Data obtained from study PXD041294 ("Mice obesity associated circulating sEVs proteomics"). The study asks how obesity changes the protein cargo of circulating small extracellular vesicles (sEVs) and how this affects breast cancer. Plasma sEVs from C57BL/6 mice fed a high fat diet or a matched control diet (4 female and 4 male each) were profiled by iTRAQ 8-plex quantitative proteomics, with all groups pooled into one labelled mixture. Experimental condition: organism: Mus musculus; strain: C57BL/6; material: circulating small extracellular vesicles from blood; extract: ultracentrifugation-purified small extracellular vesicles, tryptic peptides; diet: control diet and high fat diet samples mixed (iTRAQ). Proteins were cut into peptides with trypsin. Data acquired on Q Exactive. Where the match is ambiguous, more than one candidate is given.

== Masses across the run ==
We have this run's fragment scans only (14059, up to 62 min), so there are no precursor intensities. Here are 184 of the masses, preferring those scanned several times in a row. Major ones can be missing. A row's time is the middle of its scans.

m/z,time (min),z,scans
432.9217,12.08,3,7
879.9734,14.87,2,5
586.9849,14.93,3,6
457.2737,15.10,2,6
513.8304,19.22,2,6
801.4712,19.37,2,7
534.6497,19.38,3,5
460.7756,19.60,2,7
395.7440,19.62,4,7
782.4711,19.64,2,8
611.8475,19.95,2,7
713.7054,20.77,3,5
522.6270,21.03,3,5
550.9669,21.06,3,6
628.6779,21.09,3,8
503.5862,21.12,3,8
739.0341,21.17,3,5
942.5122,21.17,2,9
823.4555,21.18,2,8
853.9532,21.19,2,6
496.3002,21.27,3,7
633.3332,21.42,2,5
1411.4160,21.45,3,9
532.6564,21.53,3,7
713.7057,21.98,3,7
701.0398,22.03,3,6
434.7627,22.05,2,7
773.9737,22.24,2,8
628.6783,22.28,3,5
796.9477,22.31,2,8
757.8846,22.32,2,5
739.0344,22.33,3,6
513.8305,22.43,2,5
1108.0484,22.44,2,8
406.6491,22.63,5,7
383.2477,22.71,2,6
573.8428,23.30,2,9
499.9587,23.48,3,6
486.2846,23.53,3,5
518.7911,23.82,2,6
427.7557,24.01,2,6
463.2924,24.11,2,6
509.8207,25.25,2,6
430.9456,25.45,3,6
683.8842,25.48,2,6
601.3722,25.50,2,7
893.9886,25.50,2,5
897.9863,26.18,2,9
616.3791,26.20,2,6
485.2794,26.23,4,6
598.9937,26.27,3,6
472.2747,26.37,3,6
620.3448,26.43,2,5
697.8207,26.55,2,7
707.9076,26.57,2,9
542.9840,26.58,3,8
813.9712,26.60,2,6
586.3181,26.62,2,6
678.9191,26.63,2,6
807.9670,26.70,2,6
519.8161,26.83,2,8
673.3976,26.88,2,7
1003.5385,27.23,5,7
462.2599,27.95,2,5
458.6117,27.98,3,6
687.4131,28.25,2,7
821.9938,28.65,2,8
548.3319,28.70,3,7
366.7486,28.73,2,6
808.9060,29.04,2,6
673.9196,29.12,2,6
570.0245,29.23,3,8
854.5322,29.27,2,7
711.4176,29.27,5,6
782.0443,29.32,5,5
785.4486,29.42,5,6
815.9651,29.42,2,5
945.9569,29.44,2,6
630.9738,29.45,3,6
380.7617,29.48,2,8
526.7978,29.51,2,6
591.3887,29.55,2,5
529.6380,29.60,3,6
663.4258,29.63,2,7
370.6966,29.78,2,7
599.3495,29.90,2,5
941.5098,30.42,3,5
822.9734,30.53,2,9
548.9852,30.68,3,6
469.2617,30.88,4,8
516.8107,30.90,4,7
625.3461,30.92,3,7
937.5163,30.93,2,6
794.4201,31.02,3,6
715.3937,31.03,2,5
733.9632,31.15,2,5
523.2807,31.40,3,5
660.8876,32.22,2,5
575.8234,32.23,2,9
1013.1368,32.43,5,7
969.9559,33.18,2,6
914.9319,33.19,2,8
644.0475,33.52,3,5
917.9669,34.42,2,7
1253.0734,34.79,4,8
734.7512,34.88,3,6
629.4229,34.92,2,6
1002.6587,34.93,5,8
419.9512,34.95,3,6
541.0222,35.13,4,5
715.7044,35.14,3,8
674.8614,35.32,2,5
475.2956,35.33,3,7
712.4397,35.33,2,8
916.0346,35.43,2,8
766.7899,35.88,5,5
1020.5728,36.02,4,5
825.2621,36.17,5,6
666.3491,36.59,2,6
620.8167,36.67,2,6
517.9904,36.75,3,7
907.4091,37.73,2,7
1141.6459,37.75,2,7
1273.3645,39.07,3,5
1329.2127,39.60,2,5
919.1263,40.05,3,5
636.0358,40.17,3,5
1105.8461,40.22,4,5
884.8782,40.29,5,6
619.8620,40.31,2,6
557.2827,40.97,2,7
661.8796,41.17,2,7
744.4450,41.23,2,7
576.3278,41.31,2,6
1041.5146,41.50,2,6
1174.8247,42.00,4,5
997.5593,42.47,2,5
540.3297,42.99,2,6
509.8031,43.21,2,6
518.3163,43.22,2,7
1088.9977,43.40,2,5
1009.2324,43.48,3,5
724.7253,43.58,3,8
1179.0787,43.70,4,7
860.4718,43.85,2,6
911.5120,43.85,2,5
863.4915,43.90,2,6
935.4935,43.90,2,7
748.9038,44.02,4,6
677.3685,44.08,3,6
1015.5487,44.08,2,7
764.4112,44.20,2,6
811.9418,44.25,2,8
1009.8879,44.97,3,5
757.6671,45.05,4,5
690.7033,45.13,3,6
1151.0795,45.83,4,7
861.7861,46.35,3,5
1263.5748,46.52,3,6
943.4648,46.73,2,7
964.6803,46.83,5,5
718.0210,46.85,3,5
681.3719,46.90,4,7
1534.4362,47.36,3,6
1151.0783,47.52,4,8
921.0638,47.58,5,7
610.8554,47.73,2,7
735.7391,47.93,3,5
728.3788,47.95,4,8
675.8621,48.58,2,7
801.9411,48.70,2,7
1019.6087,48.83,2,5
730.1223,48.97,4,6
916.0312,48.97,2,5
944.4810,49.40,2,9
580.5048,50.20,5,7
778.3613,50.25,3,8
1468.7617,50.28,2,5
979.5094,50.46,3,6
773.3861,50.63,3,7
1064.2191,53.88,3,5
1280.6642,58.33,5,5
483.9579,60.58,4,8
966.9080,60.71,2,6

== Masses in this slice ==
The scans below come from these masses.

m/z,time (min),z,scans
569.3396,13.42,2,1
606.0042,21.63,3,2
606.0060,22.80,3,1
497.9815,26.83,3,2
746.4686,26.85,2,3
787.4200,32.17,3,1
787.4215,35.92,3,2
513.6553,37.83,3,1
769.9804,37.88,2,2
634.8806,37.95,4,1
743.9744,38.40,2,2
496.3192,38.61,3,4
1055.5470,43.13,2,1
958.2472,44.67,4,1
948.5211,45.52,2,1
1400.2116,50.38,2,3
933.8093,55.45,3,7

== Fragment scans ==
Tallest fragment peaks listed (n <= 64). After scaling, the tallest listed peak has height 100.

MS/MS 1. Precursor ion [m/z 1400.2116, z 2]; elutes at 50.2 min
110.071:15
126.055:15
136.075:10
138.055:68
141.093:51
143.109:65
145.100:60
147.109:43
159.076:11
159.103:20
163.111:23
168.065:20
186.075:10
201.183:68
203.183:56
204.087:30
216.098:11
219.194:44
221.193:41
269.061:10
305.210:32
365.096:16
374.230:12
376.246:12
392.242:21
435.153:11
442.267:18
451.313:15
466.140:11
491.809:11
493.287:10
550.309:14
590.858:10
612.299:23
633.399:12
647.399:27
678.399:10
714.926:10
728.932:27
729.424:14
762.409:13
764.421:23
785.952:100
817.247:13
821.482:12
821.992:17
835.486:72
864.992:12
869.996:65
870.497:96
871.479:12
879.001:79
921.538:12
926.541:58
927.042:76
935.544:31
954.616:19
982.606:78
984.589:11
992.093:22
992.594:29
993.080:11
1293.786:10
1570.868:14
Hits:
- [+304.2054]-STGK[+304.2054]PTLYNVSLIMSDTGGTC[+45.9877]: fairly high
Identified fragments: [(269.06, "y2"), (817.25, "y8"), (392.24, "b1"), (493.29, "b2"), (550.31, "b3"), (982.61, "b4"), (1293.79, "b7"), (835.49, "b10²⁺"), (879.00, "b11²⁺"), (935.54, "b12²⁺"), (992.09, "b13²⁺"), (365.10, "y4-H2O"), (466.14, "y5-H2O"), (870.00, "b11-H2O²⁺"), (870.50, "b11-NH3²⁺"), (926.54, "b12-H2O²⁺"), (954.62, "a4"), (216.10, "TGG internal"), (435.15, "MSDT internal"), (136.08, "imm Y"), (305.21, "cleaved tag"), (927.04, "b12-H2O²⁺ M+1"), (992.59, "b13²⁺ M+1")]

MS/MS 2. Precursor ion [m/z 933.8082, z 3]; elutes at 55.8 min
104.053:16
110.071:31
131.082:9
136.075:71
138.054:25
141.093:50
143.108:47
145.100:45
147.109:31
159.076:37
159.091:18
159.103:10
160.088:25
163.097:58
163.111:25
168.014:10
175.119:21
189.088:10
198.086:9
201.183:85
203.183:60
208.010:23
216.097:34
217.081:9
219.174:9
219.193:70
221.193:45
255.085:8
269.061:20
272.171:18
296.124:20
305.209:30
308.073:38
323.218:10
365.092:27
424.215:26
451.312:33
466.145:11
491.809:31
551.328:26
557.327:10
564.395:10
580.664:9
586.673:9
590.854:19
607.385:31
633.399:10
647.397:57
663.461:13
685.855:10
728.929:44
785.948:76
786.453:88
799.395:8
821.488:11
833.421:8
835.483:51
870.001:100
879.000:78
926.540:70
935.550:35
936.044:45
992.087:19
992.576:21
The same neutral mass as scan 1, in a different charge state, but 6 min later. The peaks in common include scan 1's b10²⁺, b11²⁺, b12²⁺, b13²⁺ and y2.
Hits:
- [+304.2054]-STGK[+304.2054]PTLYNVSLIMSDTGGTC[+45.9877]: fairly high
Identified fragments: [(168.01, "y1"), (269.06, "y2"), (491.81, "b4²⁺"), (590.85, "b6²⁺"), (647.40, "b7²⁺"), (728.93, "b8²⁺"), (785.95, "b9²⁺"), (835.48, "b10²⁺"), (879.00, "b11²⁺"), (935.55, "b12²⁺"), (992.09, "b13²⁺"), (308.07, "y3-H2O"), (365.09, "y4-H2O"), (466.15, "y5-H2O"), (870.00, "b11-H2O²⁺"), (926.54, "b12-H2O²⁺"), (198.09, "TGG-H2O internal"), (216.10, "TGG internal"), (104.05, "imm M"), (136.08, "imm Y"), (305.21, "cleaved tag"), (786.45, "b9²⁺ M+1"), (936.04, "b12²⁺ M+1")]

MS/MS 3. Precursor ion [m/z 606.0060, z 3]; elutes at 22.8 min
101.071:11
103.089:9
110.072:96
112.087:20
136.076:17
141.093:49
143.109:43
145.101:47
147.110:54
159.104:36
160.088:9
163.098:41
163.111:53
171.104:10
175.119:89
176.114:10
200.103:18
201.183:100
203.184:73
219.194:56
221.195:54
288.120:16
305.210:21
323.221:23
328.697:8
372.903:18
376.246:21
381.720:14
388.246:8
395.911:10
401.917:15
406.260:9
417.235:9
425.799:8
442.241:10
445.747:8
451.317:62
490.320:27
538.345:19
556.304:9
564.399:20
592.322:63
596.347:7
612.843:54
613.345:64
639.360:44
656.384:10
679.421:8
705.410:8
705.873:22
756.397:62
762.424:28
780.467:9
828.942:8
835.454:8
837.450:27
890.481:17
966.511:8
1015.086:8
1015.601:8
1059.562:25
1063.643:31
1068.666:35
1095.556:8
Hits:
- (itraq8)-TAN(deam)LGAGAAQPLRDR: high
Identified fragments: [(175.12, "y1"), (656.38, "y5"), (328.70, "y5²⁺"), (556.30, "y11²⁺"), (612.84, "y12²⁺"), (705.87, "y14²⁺"), (406.26, "b1"), (592.32, "b3"), (705.41, "b4"), (762.42, "b5"), (890.48, "b7"), (639.36, "y5-NH3"), (966.51, "y9-NH3"), (200.10, "AGA internal"), (101.07, "imm Q"), (112.09, "imm R-NH3"), (305.21, "cleaved tag"), (613.35, "y12²⁺ M+1")]

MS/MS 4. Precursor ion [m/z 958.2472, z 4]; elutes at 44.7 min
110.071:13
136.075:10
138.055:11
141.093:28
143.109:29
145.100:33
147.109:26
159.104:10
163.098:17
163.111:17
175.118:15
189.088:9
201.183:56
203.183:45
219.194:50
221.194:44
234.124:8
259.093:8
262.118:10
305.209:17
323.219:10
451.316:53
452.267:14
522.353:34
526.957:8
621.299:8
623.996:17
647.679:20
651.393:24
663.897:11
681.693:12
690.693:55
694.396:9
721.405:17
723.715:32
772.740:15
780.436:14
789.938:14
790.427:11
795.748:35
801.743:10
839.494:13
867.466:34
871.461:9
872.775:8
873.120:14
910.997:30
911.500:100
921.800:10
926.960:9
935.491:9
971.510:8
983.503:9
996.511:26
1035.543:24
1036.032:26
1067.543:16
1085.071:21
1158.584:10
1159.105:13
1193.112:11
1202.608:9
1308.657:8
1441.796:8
Hits:
- (itraq8)-FLEEAK(itraq8)N(deam)HYQAEVFSVNFAESEEAK(itraq8): high
Identified fragments: [(451.32, "y1"), (522.35, "y2"), (651.39, "y3"), (780.44, "y4"), (867.47, "y5"), (996.51, "y6"), (1067.54, "y7"), (694.40, "b3"), (663.90, "b6²⁺"), (1441.80, "b7"), (721.41, "b7²⁺"), (789.94, "b8²⁺"), (526.96, "b8³⁺"), (871.46, "b9²⁺"), (935.49, "b10²⁺"), (624.00, "b10³⁺"), (647.68, "b11³⁺"), (1035.54, "b12²⁺"), (690.69, "b12³⁺"), (1085.07, "b13²⁺"), (723.72, "b13³⁺"), (1158.58, "b14²⁺"), (772.74, "b14³⁺"), (801.74, "b15³⁺"), (1308.66, "b17²⁺"), (872.78, "b17³⁺"), (921.80, "b18³⁺"), (1036.03, "y16-H2O²⁺"), (1193.11, "b15-H2O²⁺"), (234.12, "NF-CO internal"), (259.09, "EE internal"), (262.12, "NF internal"), (110.07, "imm H"), (136.08, "imm Y"), (305.21, "cleaved tag")]

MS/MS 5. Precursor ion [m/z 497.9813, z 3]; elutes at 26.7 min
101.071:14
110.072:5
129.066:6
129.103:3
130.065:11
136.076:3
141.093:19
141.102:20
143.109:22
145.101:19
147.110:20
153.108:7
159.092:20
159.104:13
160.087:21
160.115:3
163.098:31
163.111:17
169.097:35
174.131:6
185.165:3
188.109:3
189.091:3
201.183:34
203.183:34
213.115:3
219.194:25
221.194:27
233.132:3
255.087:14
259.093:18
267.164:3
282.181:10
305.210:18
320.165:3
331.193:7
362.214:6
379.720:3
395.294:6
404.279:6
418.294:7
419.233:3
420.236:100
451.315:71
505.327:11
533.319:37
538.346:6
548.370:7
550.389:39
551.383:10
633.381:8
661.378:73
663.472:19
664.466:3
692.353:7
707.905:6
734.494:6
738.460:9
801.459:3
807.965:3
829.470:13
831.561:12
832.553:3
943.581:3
Hits:
- (itraq8)-N(deam)LQPAIVK(itraq8): high
Identified fragments: [(451.32, "y1"), (550.39, "y2"), (663.47, "y3"), (734.49, "y4"), (831.56, "y5"), (420.24, "b1"), (533.32, "b2"), (661.38, "b3"), (829.47, "b5"), (505.33, "a2"), (633.38, "a3"), (282.18, "PAI internal"), (101.07, "imm Q"), (305.21, "cleaved tag")]

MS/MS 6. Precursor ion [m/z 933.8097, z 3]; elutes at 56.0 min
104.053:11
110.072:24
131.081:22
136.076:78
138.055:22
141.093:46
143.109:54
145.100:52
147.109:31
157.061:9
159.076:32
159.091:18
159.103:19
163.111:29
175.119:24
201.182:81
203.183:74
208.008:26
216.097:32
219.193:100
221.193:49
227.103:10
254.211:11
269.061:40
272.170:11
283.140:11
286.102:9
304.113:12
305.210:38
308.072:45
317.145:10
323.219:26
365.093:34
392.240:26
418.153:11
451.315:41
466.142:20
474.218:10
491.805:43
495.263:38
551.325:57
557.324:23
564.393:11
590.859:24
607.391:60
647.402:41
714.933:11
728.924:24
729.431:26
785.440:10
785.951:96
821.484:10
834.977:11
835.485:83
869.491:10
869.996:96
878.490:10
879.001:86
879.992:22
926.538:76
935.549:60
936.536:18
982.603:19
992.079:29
The same neutral mass as scan 1, at another charge, but 6 min later. The peaks in common include scan 1's b1, b4, b10²⁺, b11²⁺, b12²⁺, b13²⁺ and y2.
Hits:
- [+304.2054]-STGK[+304.2054]PTLYNVSLIMSDTGGTC[+45.9877]: fairly high
Identified fragments: [(269.06, "y2"), (392.24, "b1"), (982.60, "b4"), (491.81, "b4²⁺"), (590.86, "b6²⁺"), (647.40, "b7²⁺"), (728.92, "b8²⁺"), (785.95, "b9²⁺"), (835.49, "b10²⁺"), (879.00, "b11²⁺"), (935.55, "b12²⁺"), (992.08, "b13²⁺"), (308.07, "y3-H2O"), (365.09, "y4-H2O"), (466.14, "y5-H2O"), (870.00, "b11-H2O²⁺"), (926.54, "b12-H2O²⁺"), (131.08, "TG-CO internal"), (159.08, "TG internal"), (216.10, "TGG internal"), (286.10, "SDT-H2O internal"), (304.11, "SDT internal"), (317.15, "TGGT internal"), (104.05, "imm M"), (136.08, "imm Y"), (305.21, "cleaved tag"), (729.43, "b8²⁺ M+1")]

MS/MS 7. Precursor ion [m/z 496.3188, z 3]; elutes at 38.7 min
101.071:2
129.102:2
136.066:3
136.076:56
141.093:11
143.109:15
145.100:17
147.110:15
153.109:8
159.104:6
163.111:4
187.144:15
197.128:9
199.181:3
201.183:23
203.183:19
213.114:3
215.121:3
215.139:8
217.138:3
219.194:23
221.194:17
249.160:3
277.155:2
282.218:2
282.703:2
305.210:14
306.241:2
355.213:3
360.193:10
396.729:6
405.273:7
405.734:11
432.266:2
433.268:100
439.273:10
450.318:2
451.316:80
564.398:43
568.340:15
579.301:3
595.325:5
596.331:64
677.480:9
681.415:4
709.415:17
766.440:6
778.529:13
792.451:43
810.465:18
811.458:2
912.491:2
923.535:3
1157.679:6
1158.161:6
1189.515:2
Hits:
- (itraq8)-QYLTLLK(itraq8): high
Identified fragments: [(451.32, "y1"), (564.40, "y2"), (282.70, "y2²⁺"), (677.48, "y3"), (778.53, "y4"), (433.27, "b1"), (596.33, "b2"), (709.42, "b3"), (810.47, "b4"), (579.30, "b2-NH3"), (792.45, "b4-H2O"), (405.27, "a1"), (568.34, "a2"), (681.42, "a3"), (187.14, "LT-CO internal"), (197.13, "LT-H2O internal"), (215.14, "LT internal"), (249.16, "YL-CO internal"), (277.16, "YL internal"), (101.07, "imm Q"), (136.08, "imm Y"), (305.21, "cleaved tag")]

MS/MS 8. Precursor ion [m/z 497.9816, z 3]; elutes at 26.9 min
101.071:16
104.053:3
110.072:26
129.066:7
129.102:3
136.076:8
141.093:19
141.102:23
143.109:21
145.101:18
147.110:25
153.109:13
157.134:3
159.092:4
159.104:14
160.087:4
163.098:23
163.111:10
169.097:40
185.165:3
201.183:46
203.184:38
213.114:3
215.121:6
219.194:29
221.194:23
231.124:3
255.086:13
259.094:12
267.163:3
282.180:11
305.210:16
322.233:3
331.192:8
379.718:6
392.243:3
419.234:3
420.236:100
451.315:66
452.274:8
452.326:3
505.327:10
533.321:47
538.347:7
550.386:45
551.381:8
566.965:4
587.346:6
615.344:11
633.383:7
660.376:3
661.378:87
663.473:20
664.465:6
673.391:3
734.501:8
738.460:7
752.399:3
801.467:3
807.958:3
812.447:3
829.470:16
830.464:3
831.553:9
Same precursor as scan 5 and at about the same time. The peaks in common include scan 5's b2, b3, b5, y1, y2, y3, y4 and y5.
Hits:
- (itraq8)-N(deam)LQPAIVK(itraq8): high
Identified fragments: [(451.32, "y1"), (550.39, "y2"), (663.47, "y3"), (734.50, "y4"), (831.55, "y5"), (420.24, "b1"), (533.32, "b2"), (661.38, "b3"), (829.47, "b5"), (812.45, "b5-NH3"), (392.24, "a1"), (505.33, "a2"), (633.38, "a3"), (801.47, "a5"), (141.10, "PA-CO internal"), (169.10, "PA internal"), (282.18, "PAI internal"), (101.07, "imm Q"), (305.21, "cleaved tag")]

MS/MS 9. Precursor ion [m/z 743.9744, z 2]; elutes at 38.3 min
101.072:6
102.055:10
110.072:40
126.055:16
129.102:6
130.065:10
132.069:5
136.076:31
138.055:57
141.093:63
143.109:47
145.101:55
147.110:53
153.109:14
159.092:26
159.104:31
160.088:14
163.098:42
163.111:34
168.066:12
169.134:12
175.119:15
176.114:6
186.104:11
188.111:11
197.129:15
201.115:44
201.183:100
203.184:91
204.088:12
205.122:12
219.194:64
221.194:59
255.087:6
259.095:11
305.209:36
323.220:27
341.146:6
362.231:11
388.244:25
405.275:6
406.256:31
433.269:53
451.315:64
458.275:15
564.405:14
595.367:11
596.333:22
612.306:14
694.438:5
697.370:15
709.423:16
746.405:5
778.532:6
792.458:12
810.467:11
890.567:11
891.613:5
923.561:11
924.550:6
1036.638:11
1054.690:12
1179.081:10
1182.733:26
Same neutral mass as scan 7, in a different charge state and at about the same time. The peaks in common include scan 7's b1, b2, b3, b4, y1, y2 and y4.
Hits:
- (itraq8)-QYLTLLK(itraq8): high
Identified fragments: [(451.32, "y1"), (564.41, "y2"), (778.53, "y4"), (891.61, "y5"), (1054.69, "y6"), (433.27, "b1"), (596.33, "b2"), (709.42, "b3"), (810.47, "b4"), (923.56, "b5"), (1036.64, "b6"), (792.46, "b4-H2O"), (405.28, "a1"), (101.07, "imm Q"), (136.08, "imm Y")]

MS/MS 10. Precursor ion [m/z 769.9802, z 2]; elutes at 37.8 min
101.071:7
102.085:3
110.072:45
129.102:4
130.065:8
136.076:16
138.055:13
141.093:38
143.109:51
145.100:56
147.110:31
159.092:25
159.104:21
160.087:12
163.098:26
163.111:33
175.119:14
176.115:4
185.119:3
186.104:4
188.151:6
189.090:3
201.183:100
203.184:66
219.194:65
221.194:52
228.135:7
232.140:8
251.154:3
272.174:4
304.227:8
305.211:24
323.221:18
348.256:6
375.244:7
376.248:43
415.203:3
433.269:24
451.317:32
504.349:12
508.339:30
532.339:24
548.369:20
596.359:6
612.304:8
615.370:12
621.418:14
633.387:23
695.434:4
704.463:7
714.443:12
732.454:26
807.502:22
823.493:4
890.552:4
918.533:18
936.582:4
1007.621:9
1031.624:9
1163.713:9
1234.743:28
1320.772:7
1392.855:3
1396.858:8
Hits:
- (itraq8)-AGVTVWLGK(itraq8): high
Identified fragments: [(451.32, "y1"), (508.34, "y2"), (621.42, "y3"), (807.50, "y4"), (1007.62, "y6"), (1163.71, "y8"), (376.25, "b1"), (433.27, "b2"), (532.34, "b3"), (633.39, "b4"), (732.45, "b5"), (918.53, "b6"), (1031.62, "b7"), (615.37, "b4-H2O"), (714.44, "b5-H2O"), (348.26, "a1"), (504.35, "a3"), (704.46, "a5"), (159.09, "imm W"), (305.21, "cleaved tag")]

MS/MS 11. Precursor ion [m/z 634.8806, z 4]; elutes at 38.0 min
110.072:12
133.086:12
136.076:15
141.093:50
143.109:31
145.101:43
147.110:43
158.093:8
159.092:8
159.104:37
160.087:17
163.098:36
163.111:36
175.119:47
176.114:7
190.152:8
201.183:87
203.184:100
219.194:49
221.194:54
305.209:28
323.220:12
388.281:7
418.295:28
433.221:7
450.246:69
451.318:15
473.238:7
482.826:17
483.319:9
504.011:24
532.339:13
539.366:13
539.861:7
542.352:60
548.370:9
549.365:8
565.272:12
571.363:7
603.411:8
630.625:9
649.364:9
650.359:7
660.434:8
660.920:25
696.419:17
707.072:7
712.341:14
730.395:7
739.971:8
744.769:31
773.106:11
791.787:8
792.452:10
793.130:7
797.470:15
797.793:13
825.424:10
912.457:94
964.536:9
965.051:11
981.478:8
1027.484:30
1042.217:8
Hits:
- (itraq8)-INK(itraq8)LK(itraq8)N(deam)SLFDFQR: high
Identified fragments: [(175.12, "y1"), (450.25, "y3"), (565.27, "y4"), (712.34, "y5"), (825.42, "y6"), (912.46, "y7"), (1027.48, "y8"), (730.40, "y9²⁺"), (707.07, "y12³⁺"), (418.30, "b1"), (532.34, "b2"), (482.83, "b3²⁺"), (539.37, "b4²⁺"), (504.01, "b5³⁺"), (542.35, "b6³⁺"), (571.36, "b7³⁺"), (696.42, "b10³⁺"), (158.09, "y1-NH3"), (433.22, "y3-NH3"), (630.63, "precursor-NH3⁴⁺"), (660.43, "NK(itraq8)L internal")]

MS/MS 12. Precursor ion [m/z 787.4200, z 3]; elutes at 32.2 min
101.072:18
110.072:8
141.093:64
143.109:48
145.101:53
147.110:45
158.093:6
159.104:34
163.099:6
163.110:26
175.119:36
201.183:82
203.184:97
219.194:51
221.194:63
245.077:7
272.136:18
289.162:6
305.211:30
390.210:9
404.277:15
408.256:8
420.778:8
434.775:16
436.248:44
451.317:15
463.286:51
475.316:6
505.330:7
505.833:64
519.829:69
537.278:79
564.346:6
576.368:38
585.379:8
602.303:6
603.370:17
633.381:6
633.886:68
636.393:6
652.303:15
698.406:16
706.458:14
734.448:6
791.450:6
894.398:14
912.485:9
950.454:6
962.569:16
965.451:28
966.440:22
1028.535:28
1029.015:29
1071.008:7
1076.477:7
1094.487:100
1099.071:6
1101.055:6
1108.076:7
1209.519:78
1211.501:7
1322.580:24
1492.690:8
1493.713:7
Hits:
- (itraq8)-MK(itraq8)GLIDEANQDFTNR: high
Identified fragments: [(175.12, "y1"), (289.16, "y2"), (390.21, "y3"), (537.28, "y4"), (652.30, "y5"), (894.40, "y7"), (965.45, "y8"), (1094.49, "y9"), (1209.52, "y10"), (1322.58, "y11"), (1492.69, "y13"), (436.25, "b1"), (434.78, "b2²⁺"), (463.29, "b3²⁺"), (519.83, "b4²⁺"), (576.37, "b5²⁺"), (633.89, "b6²⁺"), (698.41, "b7²⁺"), (912.49, "b11²⁺"), (158.09, "y1-NH3"), (272.14, "y2-NH3"), (1076.48, "y9-H2O"), (408.26, "a1"), (245.08, "DE internal"), (101.07, "imm Q"), (305.21, "cleaved tag")]

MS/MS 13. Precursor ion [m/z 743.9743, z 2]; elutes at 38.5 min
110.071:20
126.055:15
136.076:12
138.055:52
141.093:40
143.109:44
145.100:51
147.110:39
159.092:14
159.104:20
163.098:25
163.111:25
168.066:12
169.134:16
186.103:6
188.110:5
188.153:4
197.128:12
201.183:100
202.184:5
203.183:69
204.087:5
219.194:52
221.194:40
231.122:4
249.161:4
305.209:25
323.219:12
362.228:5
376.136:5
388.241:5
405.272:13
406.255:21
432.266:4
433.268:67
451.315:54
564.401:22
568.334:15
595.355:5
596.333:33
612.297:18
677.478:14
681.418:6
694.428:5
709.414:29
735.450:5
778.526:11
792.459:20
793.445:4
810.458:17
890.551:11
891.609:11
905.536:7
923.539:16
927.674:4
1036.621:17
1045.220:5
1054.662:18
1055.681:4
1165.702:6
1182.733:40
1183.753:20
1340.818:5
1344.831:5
The same precursor as scan 9 and at about the same time. The peaks in common include scan 9's b2, b3, b4, b6, y1, y2, y4 and y5.
Hits:
- (itraq8)-QYLTLLK(itraq8): high
Identified fragments: [(451.32, "y1"), (564.40, "y2"), (677.48, "y3"), (778.53, "y4"), (891.61, "y5"), (1054.66, "y6"), (433.27, "b1"), (596.33, "b2"), (709.41, "b3"), (810.46, "b4"), (923.54, "b5"), (1036.62, "b6"), (792.46, "b4-H2O"), (793.45, "b4-NH3"), (905.54, "b5-H2O"), (405.27, "a1"), (568.33, "a2"), (681.42, "a3"), (735.45, "precursor-NH3²⁺"), (136.08, "imm Y"), (305.21, "cleaved tag")]

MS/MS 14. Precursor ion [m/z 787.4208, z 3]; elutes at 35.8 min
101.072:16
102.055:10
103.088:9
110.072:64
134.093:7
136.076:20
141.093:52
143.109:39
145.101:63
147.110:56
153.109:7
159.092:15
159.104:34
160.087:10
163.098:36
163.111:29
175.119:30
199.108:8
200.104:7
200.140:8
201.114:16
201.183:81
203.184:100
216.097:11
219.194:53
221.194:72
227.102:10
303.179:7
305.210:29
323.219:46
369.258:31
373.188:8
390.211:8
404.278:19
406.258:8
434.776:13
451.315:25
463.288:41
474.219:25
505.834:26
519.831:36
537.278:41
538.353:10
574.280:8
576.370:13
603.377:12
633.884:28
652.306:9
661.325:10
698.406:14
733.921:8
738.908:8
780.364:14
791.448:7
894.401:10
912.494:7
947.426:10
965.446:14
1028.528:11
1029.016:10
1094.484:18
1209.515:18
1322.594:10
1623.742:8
Same precursor as scan 12, but 4 min later. Recurring here: that scan's y3, y4, y5, y7, y8, y9, y10 and y11.
Hits:
- (itraq8)-MK(itraq8)GLIDEANQDFTNR: fairly high
- (itraq8)-K(itraq8)MGLIDEANQDFTNR: very low
Identified fragments, taking the likeliest candidate: [(175.12, "y1"), (390.21, "y3"), (537.28, "y4"), (652.31, "y5"), (780.36, "y6"), (894.40, "y7"), (965.45, "y8"), (1094.48, "y9"), (1209.52, "y10"), (1322.59, "y11"), (434.78, "b2²⁺"), (463.29, "b3²⁺"), (519.83, "b4²⁺"), (576.37, "b5²⁺"), (633.88, "b6²⁺"), (698.41, "b7²⁺"), (733.92, "b8²⁺"), (912.49, "b11²⁺"), (373.19, "y3-NH3"), (947.43, "y8-H2O"), (474.22, "y8-H2O²⁺"), (101.07, "imm Q"), (102.06, "imm E"), (305.21, "cleaved tag")]

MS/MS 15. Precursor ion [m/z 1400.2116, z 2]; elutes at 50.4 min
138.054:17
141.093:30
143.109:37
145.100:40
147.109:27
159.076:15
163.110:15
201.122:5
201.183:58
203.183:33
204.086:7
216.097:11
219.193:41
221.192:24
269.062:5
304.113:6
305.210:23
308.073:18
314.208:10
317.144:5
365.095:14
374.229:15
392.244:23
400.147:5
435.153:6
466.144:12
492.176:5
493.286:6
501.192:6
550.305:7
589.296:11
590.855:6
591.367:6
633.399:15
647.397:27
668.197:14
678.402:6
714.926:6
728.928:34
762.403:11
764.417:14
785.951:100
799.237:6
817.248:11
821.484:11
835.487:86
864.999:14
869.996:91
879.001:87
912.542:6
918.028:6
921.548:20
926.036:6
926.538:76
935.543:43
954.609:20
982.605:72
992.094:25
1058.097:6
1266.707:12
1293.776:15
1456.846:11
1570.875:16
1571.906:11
Same precursor as scan 1 and at about the same time. Shared peaks include scan 1's b4, b7, b10²⁺, b11²⁺, b12²⁺, b13²⁺, y2 and y8.
Hits:
- [+304.2054]-STGK[+304.2054]PTLYNVSLIMSDTGGTC[+45.9877]: fairly high
Identified fragments: [(269.06, "y2"), (817.25, "y8"), (392.24, "b1"), (493.29, "b2"), (550.31, "b3"), (982.61, "b4"), (1293.78, "b7"), (1456.85, "b8"), (1570.88, "b9"), (835.49, "b10²⁺"), (879.00, "b11²⁺"), (935.54, "b12²⁺"), (992.09, "b13²⁺"), (308.07, "y3-H2O"), (365.10, "y4-H2O"), (466.14, "y5-H2O"), (668.20, "y7-H2O"), (799.24, "y8-H2O"), (870.00, "b11-H2O²⁺"), (926.54, "b12-H2O²⁺"), (954.61, "a4"), (159.08, "TG internal"), (201.12, "SL internal"), (216.10, "TGG internal"), (304.11, "SDT internal"), (314.21, "SLI internal"), (317.14, "TGGT internal"), (435.15, "MSDT internal"), (589.30, "PTLYN internal"), (305.21, "cleaved tag")]

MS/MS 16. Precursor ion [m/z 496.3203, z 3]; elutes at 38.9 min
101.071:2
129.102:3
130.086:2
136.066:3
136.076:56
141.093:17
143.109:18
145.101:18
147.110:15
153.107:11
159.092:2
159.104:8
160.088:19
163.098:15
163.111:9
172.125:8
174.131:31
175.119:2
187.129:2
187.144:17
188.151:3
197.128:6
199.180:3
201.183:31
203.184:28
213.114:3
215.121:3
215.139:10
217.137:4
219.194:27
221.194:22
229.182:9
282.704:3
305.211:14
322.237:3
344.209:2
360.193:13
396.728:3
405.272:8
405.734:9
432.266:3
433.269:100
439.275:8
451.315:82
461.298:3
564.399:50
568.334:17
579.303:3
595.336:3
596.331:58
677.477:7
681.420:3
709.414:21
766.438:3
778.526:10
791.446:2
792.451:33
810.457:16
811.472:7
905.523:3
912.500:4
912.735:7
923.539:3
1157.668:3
The same precursor as scan 7 and at about the same time. Shared peaks include that scan's b2, b3, b4, y1, y2, y2²⁺, y3 and y4.
Hits:
- (itraq8)-QYLTLLK(itraq8): high
Identified fragments: [(451.32, "y1"), (564.40, "y2"), (282.70, "y2²⁺"), (677.48, "y3"), (778.53, "y4"), (433.27, "b1"), (596.33, "b2"), (709.41, "b3"), (810.46, "b4"), (923.54, "b5"), (579.30, "b2-NH3"), (792.45, "b4-H2O"), (905.52, "b5-H2O"), (405.27, "a1"), (568.33, "a2"), (681.42, "a3"), (187.14, "LT-CO internal"), (197.13, "LT-H2O internal"), (215.14, "LT internal"), (101.07, "imm Q"), (136.08, "imm Y"), (305.21, "cleaved tag")]

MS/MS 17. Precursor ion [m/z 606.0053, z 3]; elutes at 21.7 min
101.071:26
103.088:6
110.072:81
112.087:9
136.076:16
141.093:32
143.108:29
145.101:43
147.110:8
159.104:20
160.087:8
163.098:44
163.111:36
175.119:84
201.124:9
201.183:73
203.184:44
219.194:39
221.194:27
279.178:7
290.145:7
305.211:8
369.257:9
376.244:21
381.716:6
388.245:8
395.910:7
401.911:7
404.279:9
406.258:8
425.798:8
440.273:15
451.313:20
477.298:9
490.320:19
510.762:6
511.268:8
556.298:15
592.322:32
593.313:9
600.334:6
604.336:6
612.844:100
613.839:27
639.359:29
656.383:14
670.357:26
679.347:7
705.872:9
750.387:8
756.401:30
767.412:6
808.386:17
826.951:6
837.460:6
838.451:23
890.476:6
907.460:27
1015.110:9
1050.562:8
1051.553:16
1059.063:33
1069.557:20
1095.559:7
The same precursor as scan 3. Recurring here: scan 3's b1, b3, b7, y1, y5, y11²⁺, y12²⁺ and y14²⁺.
Hits:
- (itraq8)-TAN(deam)LGAGAAQPLRDR: high
Identified fragments: [(175.12, "y1"), (290.15, "y2"), (656.38, "y5"), (556.30, "y11²⁺"), (612.84, "y12²⁺"), (670.36, "y13²⁺"), (705.87, "y14²⁺"), (406.26, "b1"), (477.30, "b2"), (592.32, "b3"), (890.48, "b7"), (639.36, "y5-NH3"), (767.41, "y6-NH3"), (837.46, "y7-H2O"), (838.45, "y7-NH3"), (604.34, "y12-NH3²⁺"), (600.33, "precursor-NH3³⁺"), (101.07, "imm Q"), (112.09, "imm R-NH3"), (305.21, "cleaved tag")]

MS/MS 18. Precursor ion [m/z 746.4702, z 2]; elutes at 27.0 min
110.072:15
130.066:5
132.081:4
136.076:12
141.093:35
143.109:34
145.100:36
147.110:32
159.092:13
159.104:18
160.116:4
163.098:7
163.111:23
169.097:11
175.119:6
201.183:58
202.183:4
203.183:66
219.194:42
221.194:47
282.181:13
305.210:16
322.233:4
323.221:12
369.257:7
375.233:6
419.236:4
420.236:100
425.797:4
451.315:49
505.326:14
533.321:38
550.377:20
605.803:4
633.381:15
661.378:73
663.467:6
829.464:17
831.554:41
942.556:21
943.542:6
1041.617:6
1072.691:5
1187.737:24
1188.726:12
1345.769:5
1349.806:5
The same neutral mass as scan 8, in a different charge state and at about the same time. Shared peaks include that scan's b1, b2, b3, b5, y1, y2, y3 and y5.
Hits:
- (itraq8)-N(deam)LQPAIVK(itraq8): high
Identified fragments: [(451.32, "y1"), (550.38, "y2"), (663.47, "y3"), (831.55, "y5"), (1072.69, "y7"), (420.24, "b1"), (533.32, "b2"), (661.38, "b3"), (829.46, "b5"), (942.56, "b6"), (1041.62, "b7"), (505.33, "a2"), (633.38, "a3"), (169.10, "PA internal"), (282.18, "PAI internal"), (305.21, "cleaved tag")]

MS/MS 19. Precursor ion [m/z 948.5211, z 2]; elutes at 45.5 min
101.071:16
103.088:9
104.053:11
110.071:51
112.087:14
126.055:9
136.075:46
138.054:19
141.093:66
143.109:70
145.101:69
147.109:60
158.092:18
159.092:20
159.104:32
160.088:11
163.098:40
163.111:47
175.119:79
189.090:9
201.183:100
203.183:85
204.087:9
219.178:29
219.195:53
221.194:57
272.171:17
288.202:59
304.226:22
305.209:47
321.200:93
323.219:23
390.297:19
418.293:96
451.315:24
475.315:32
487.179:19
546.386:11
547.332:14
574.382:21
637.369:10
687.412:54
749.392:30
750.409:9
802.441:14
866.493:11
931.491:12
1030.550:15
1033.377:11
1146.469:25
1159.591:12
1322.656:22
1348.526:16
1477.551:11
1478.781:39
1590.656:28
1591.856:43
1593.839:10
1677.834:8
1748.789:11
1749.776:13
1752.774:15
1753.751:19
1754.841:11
Hits:
- (itraq8)-LGVYEVEDQLTAVR: high
Identified fragments: [(175.12, "y1"), (687.41, "y6"), (802.44, "y7"), (931.49, "y8"), (1030.55, "y9"), (1159.59, "y10"), (1322.66, "y11"), (418.29, "b1"), (475.32, "b2"), (574.38, "b3"), (866.49, "b5"), (158.09, "y1-NH3"), (390.30, "a1"), (546.39, "a3"), (101.07, "imm Q"), (112.09, "imm R-NH3"), (136.08, "imm Y")]

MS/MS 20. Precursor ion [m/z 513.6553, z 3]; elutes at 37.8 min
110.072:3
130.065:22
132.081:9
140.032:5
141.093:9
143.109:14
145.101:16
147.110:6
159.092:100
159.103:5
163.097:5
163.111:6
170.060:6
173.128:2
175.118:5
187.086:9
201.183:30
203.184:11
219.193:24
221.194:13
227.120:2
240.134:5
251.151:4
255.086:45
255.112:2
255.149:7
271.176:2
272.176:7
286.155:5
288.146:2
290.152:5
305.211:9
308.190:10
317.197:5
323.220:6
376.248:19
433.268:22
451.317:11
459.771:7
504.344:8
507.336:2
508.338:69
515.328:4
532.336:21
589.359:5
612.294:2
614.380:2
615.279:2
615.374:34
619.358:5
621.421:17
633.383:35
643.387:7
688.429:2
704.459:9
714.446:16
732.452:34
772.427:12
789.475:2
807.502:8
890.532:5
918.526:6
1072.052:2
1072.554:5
Same neutral mass as scan 10, at another charge and at about the same time. Recurring here: scan 10's b3, b4, b5, b6, y1, y2, y3 and y4.
Hits:
- (itraq8)-AGVTVWLGK(itraq8): high
Identified fragments: [(451.32, "y1"), (508.34, "y2"), (621.42, "y3"), (807.50, "y4"), (376.25, "b1"), (433.27, "b2"), (532.34, "b3"), (633.38, "b4"), (732.45, "b5"), (918.53, "b6"), (615.37, "b4-H2O"), (714.45, "b5-H2O"), (504.34, "a3"), (704.46, "a5"), (890.53, "a6"), (286.16, "VW internal"), (159.09, "imm W"), (305.21, "cleaved tag")]

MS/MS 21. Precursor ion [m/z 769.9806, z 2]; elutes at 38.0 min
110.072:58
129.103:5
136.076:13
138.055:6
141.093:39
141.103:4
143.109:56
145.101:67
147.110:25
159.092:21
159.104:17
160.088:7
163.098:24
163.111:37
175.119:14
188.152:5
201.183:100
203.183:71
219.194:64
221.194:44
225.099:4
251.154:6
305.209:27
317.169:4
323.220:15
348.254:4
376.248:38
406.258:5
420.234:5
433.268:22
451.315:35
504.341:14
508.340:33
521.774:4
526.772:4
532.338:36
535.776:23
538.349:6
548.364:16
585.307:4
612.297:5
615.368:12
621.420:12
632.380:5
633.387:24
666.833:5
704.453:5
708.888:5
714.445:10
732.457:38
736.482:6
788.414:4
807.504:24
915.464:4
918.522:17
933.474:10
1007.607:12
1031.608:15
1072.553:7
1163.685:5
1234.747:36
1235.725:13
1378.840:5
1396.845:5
The same precursor as scan 10 and at about the same time. The peaks in common include that scan's b5, b6, b7, y1, y2, y3, y4 and y6.
Hits:
- (itraq8)-AGVTVWLGK(itraq8): high
Identified fragments: [(451.32, "y1"), (508.34, "y2"), (621.42, "y3"), (807.50, "y4"), (1007.61, "y6"), (1163.69, "y8"), (376.25, "b1"), (433.27, "b2"), (532.34, "b3"), (633.39, "b4"), (732.46, "b5"), (918.52, "b6"), (1031.61, "b7"), (615.37, "b4-H2O"), (714.45, "b5-H2O"), (348.25, "a1"), (504.34, "a3"), (704.45, "a5"), (159.09, "imm W"), (305.21, "cleaved tag")]

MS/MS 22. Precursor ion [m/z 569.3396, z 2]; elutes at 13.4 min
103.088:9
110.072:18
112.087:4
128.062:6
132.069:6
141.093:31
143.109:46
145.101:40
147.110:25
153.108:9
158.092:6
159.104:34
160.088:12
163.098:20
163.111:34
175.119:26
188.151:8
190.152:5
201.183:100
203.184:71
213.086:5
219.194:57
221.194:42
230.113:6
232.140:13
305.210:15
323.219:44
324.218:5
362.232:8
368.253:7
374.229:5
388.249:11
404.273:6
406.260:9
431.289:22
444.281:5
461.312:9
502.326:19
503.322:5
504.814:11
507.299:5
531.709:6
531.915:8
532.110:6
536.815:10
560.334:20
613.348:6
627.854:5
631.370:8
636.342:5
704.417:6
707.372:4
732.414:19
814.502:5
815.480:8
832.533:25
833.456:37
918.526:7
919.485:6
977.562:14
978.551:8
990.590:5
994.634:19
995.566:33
Hits:
- (itraq8)-TTSRRGR: low
Identified fragments: [(175.12, "y1"), (232.14, "y2"), (388.25, "y3"), (631.37, "y5"), (732.41, "y6"), (406.26, "b1"), (507.30, "b2"), (158.09, "y1-NH3"), (560.33, "precursor-H2O²⁺"), (112.09, "imm R-NH3"), (305.21, "cleaved tag")]

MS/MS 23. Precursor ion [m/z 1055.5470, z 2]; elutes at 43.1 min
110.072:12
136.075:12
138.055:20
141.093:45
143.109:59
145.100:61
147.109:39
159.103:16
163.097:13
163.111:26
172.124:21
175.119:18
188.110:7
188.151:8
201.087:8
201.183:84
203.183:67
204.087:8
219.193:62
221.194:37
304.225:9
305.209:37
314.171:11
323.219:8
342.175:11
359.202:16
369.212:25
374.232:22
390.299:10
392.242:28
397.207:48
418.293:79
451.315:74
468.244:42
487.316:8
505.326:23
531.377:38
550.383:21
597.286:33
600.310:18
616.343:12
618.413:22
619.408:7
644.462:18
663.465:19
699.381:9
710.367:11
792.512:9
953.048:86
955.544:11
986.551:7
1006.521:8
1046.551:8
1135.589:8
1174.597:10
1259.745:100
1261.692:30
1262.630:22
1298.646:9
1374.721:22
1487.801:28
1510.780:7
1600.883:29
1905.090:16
Hits:
- [+304.2054]-SILEGSDEYLVC[+45.9877]K[+304.2054]: fairly high
Identified fragments: [(451.32, "y1"), (600.31, "y2"), (699.38, "y3"), (392.24, "b1"), (505.33, "b2"), (618.41, "b3"), (1006.52, "b7"), (1135.59, "b8"), (1298.65, "b9"), (1510.78, "b11"), (487.32, "b2-H2O"), (1046.55, "precursor-H2O²⁺"), (136.08, "imm Y"), (305.21, "cleaved tag")]

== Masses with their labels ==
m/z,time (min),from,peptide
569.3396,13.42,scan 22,(itraq8)-TTSRRGR (uncertain)
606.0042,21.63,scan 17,(itraq8)-TAN(deam)LGAGAAQPLRDR
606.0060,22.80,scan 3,(itraq8)-TAN(deam)LGAGAAQPLRDR
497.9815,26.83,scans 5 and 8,(itraq8)-N(deam)LQPAIVK(itraq8)
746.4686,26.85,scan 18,(itraq8)-N(deam)LQPAIVK(itraq8)
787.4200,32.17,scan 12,(itraq8)-MK(itraq8)GLIDEANQDFTNR
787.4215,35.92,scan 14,(itraq8)-MK(itraq8)GLIDEANQDFTNR
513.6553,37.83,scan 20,(itraq8)-AGVTVWLGK(itraq8)
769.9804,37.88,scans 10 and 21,(itraq8)-AGVTVWLGK(itraq8)
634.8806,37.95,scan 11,(itraq8)-INK(itraq8)LK(itraq8)N(deam)SLFDFQR
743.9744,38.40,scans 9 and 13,(itraq8)-QYLTLLK(itraq8)
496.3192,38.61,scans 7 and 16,(itraq8)-QYLTLLK(itraq8)
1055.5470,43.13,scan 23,[+304.2054]-SILEGSDEYLVC[+45.9877]K[+304.2054]
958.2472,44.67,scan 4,(itraq8)-FLEEAK(itraq8)N(deam)HYQAEVFSVNFAESEEAK(itraq8)
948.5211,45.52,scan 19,(itraq8)-LGVYEVEDQLTAVR
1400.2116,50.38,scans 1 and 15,[+304.2054]-STGK[+304.2054]PTLYNVSLIMSDTGGTC[+45.9877]
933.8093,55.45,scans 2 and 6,[+304.2054]-STGK[+304.2054]PTLYNVSLIMSDTGGTC[+45.9877]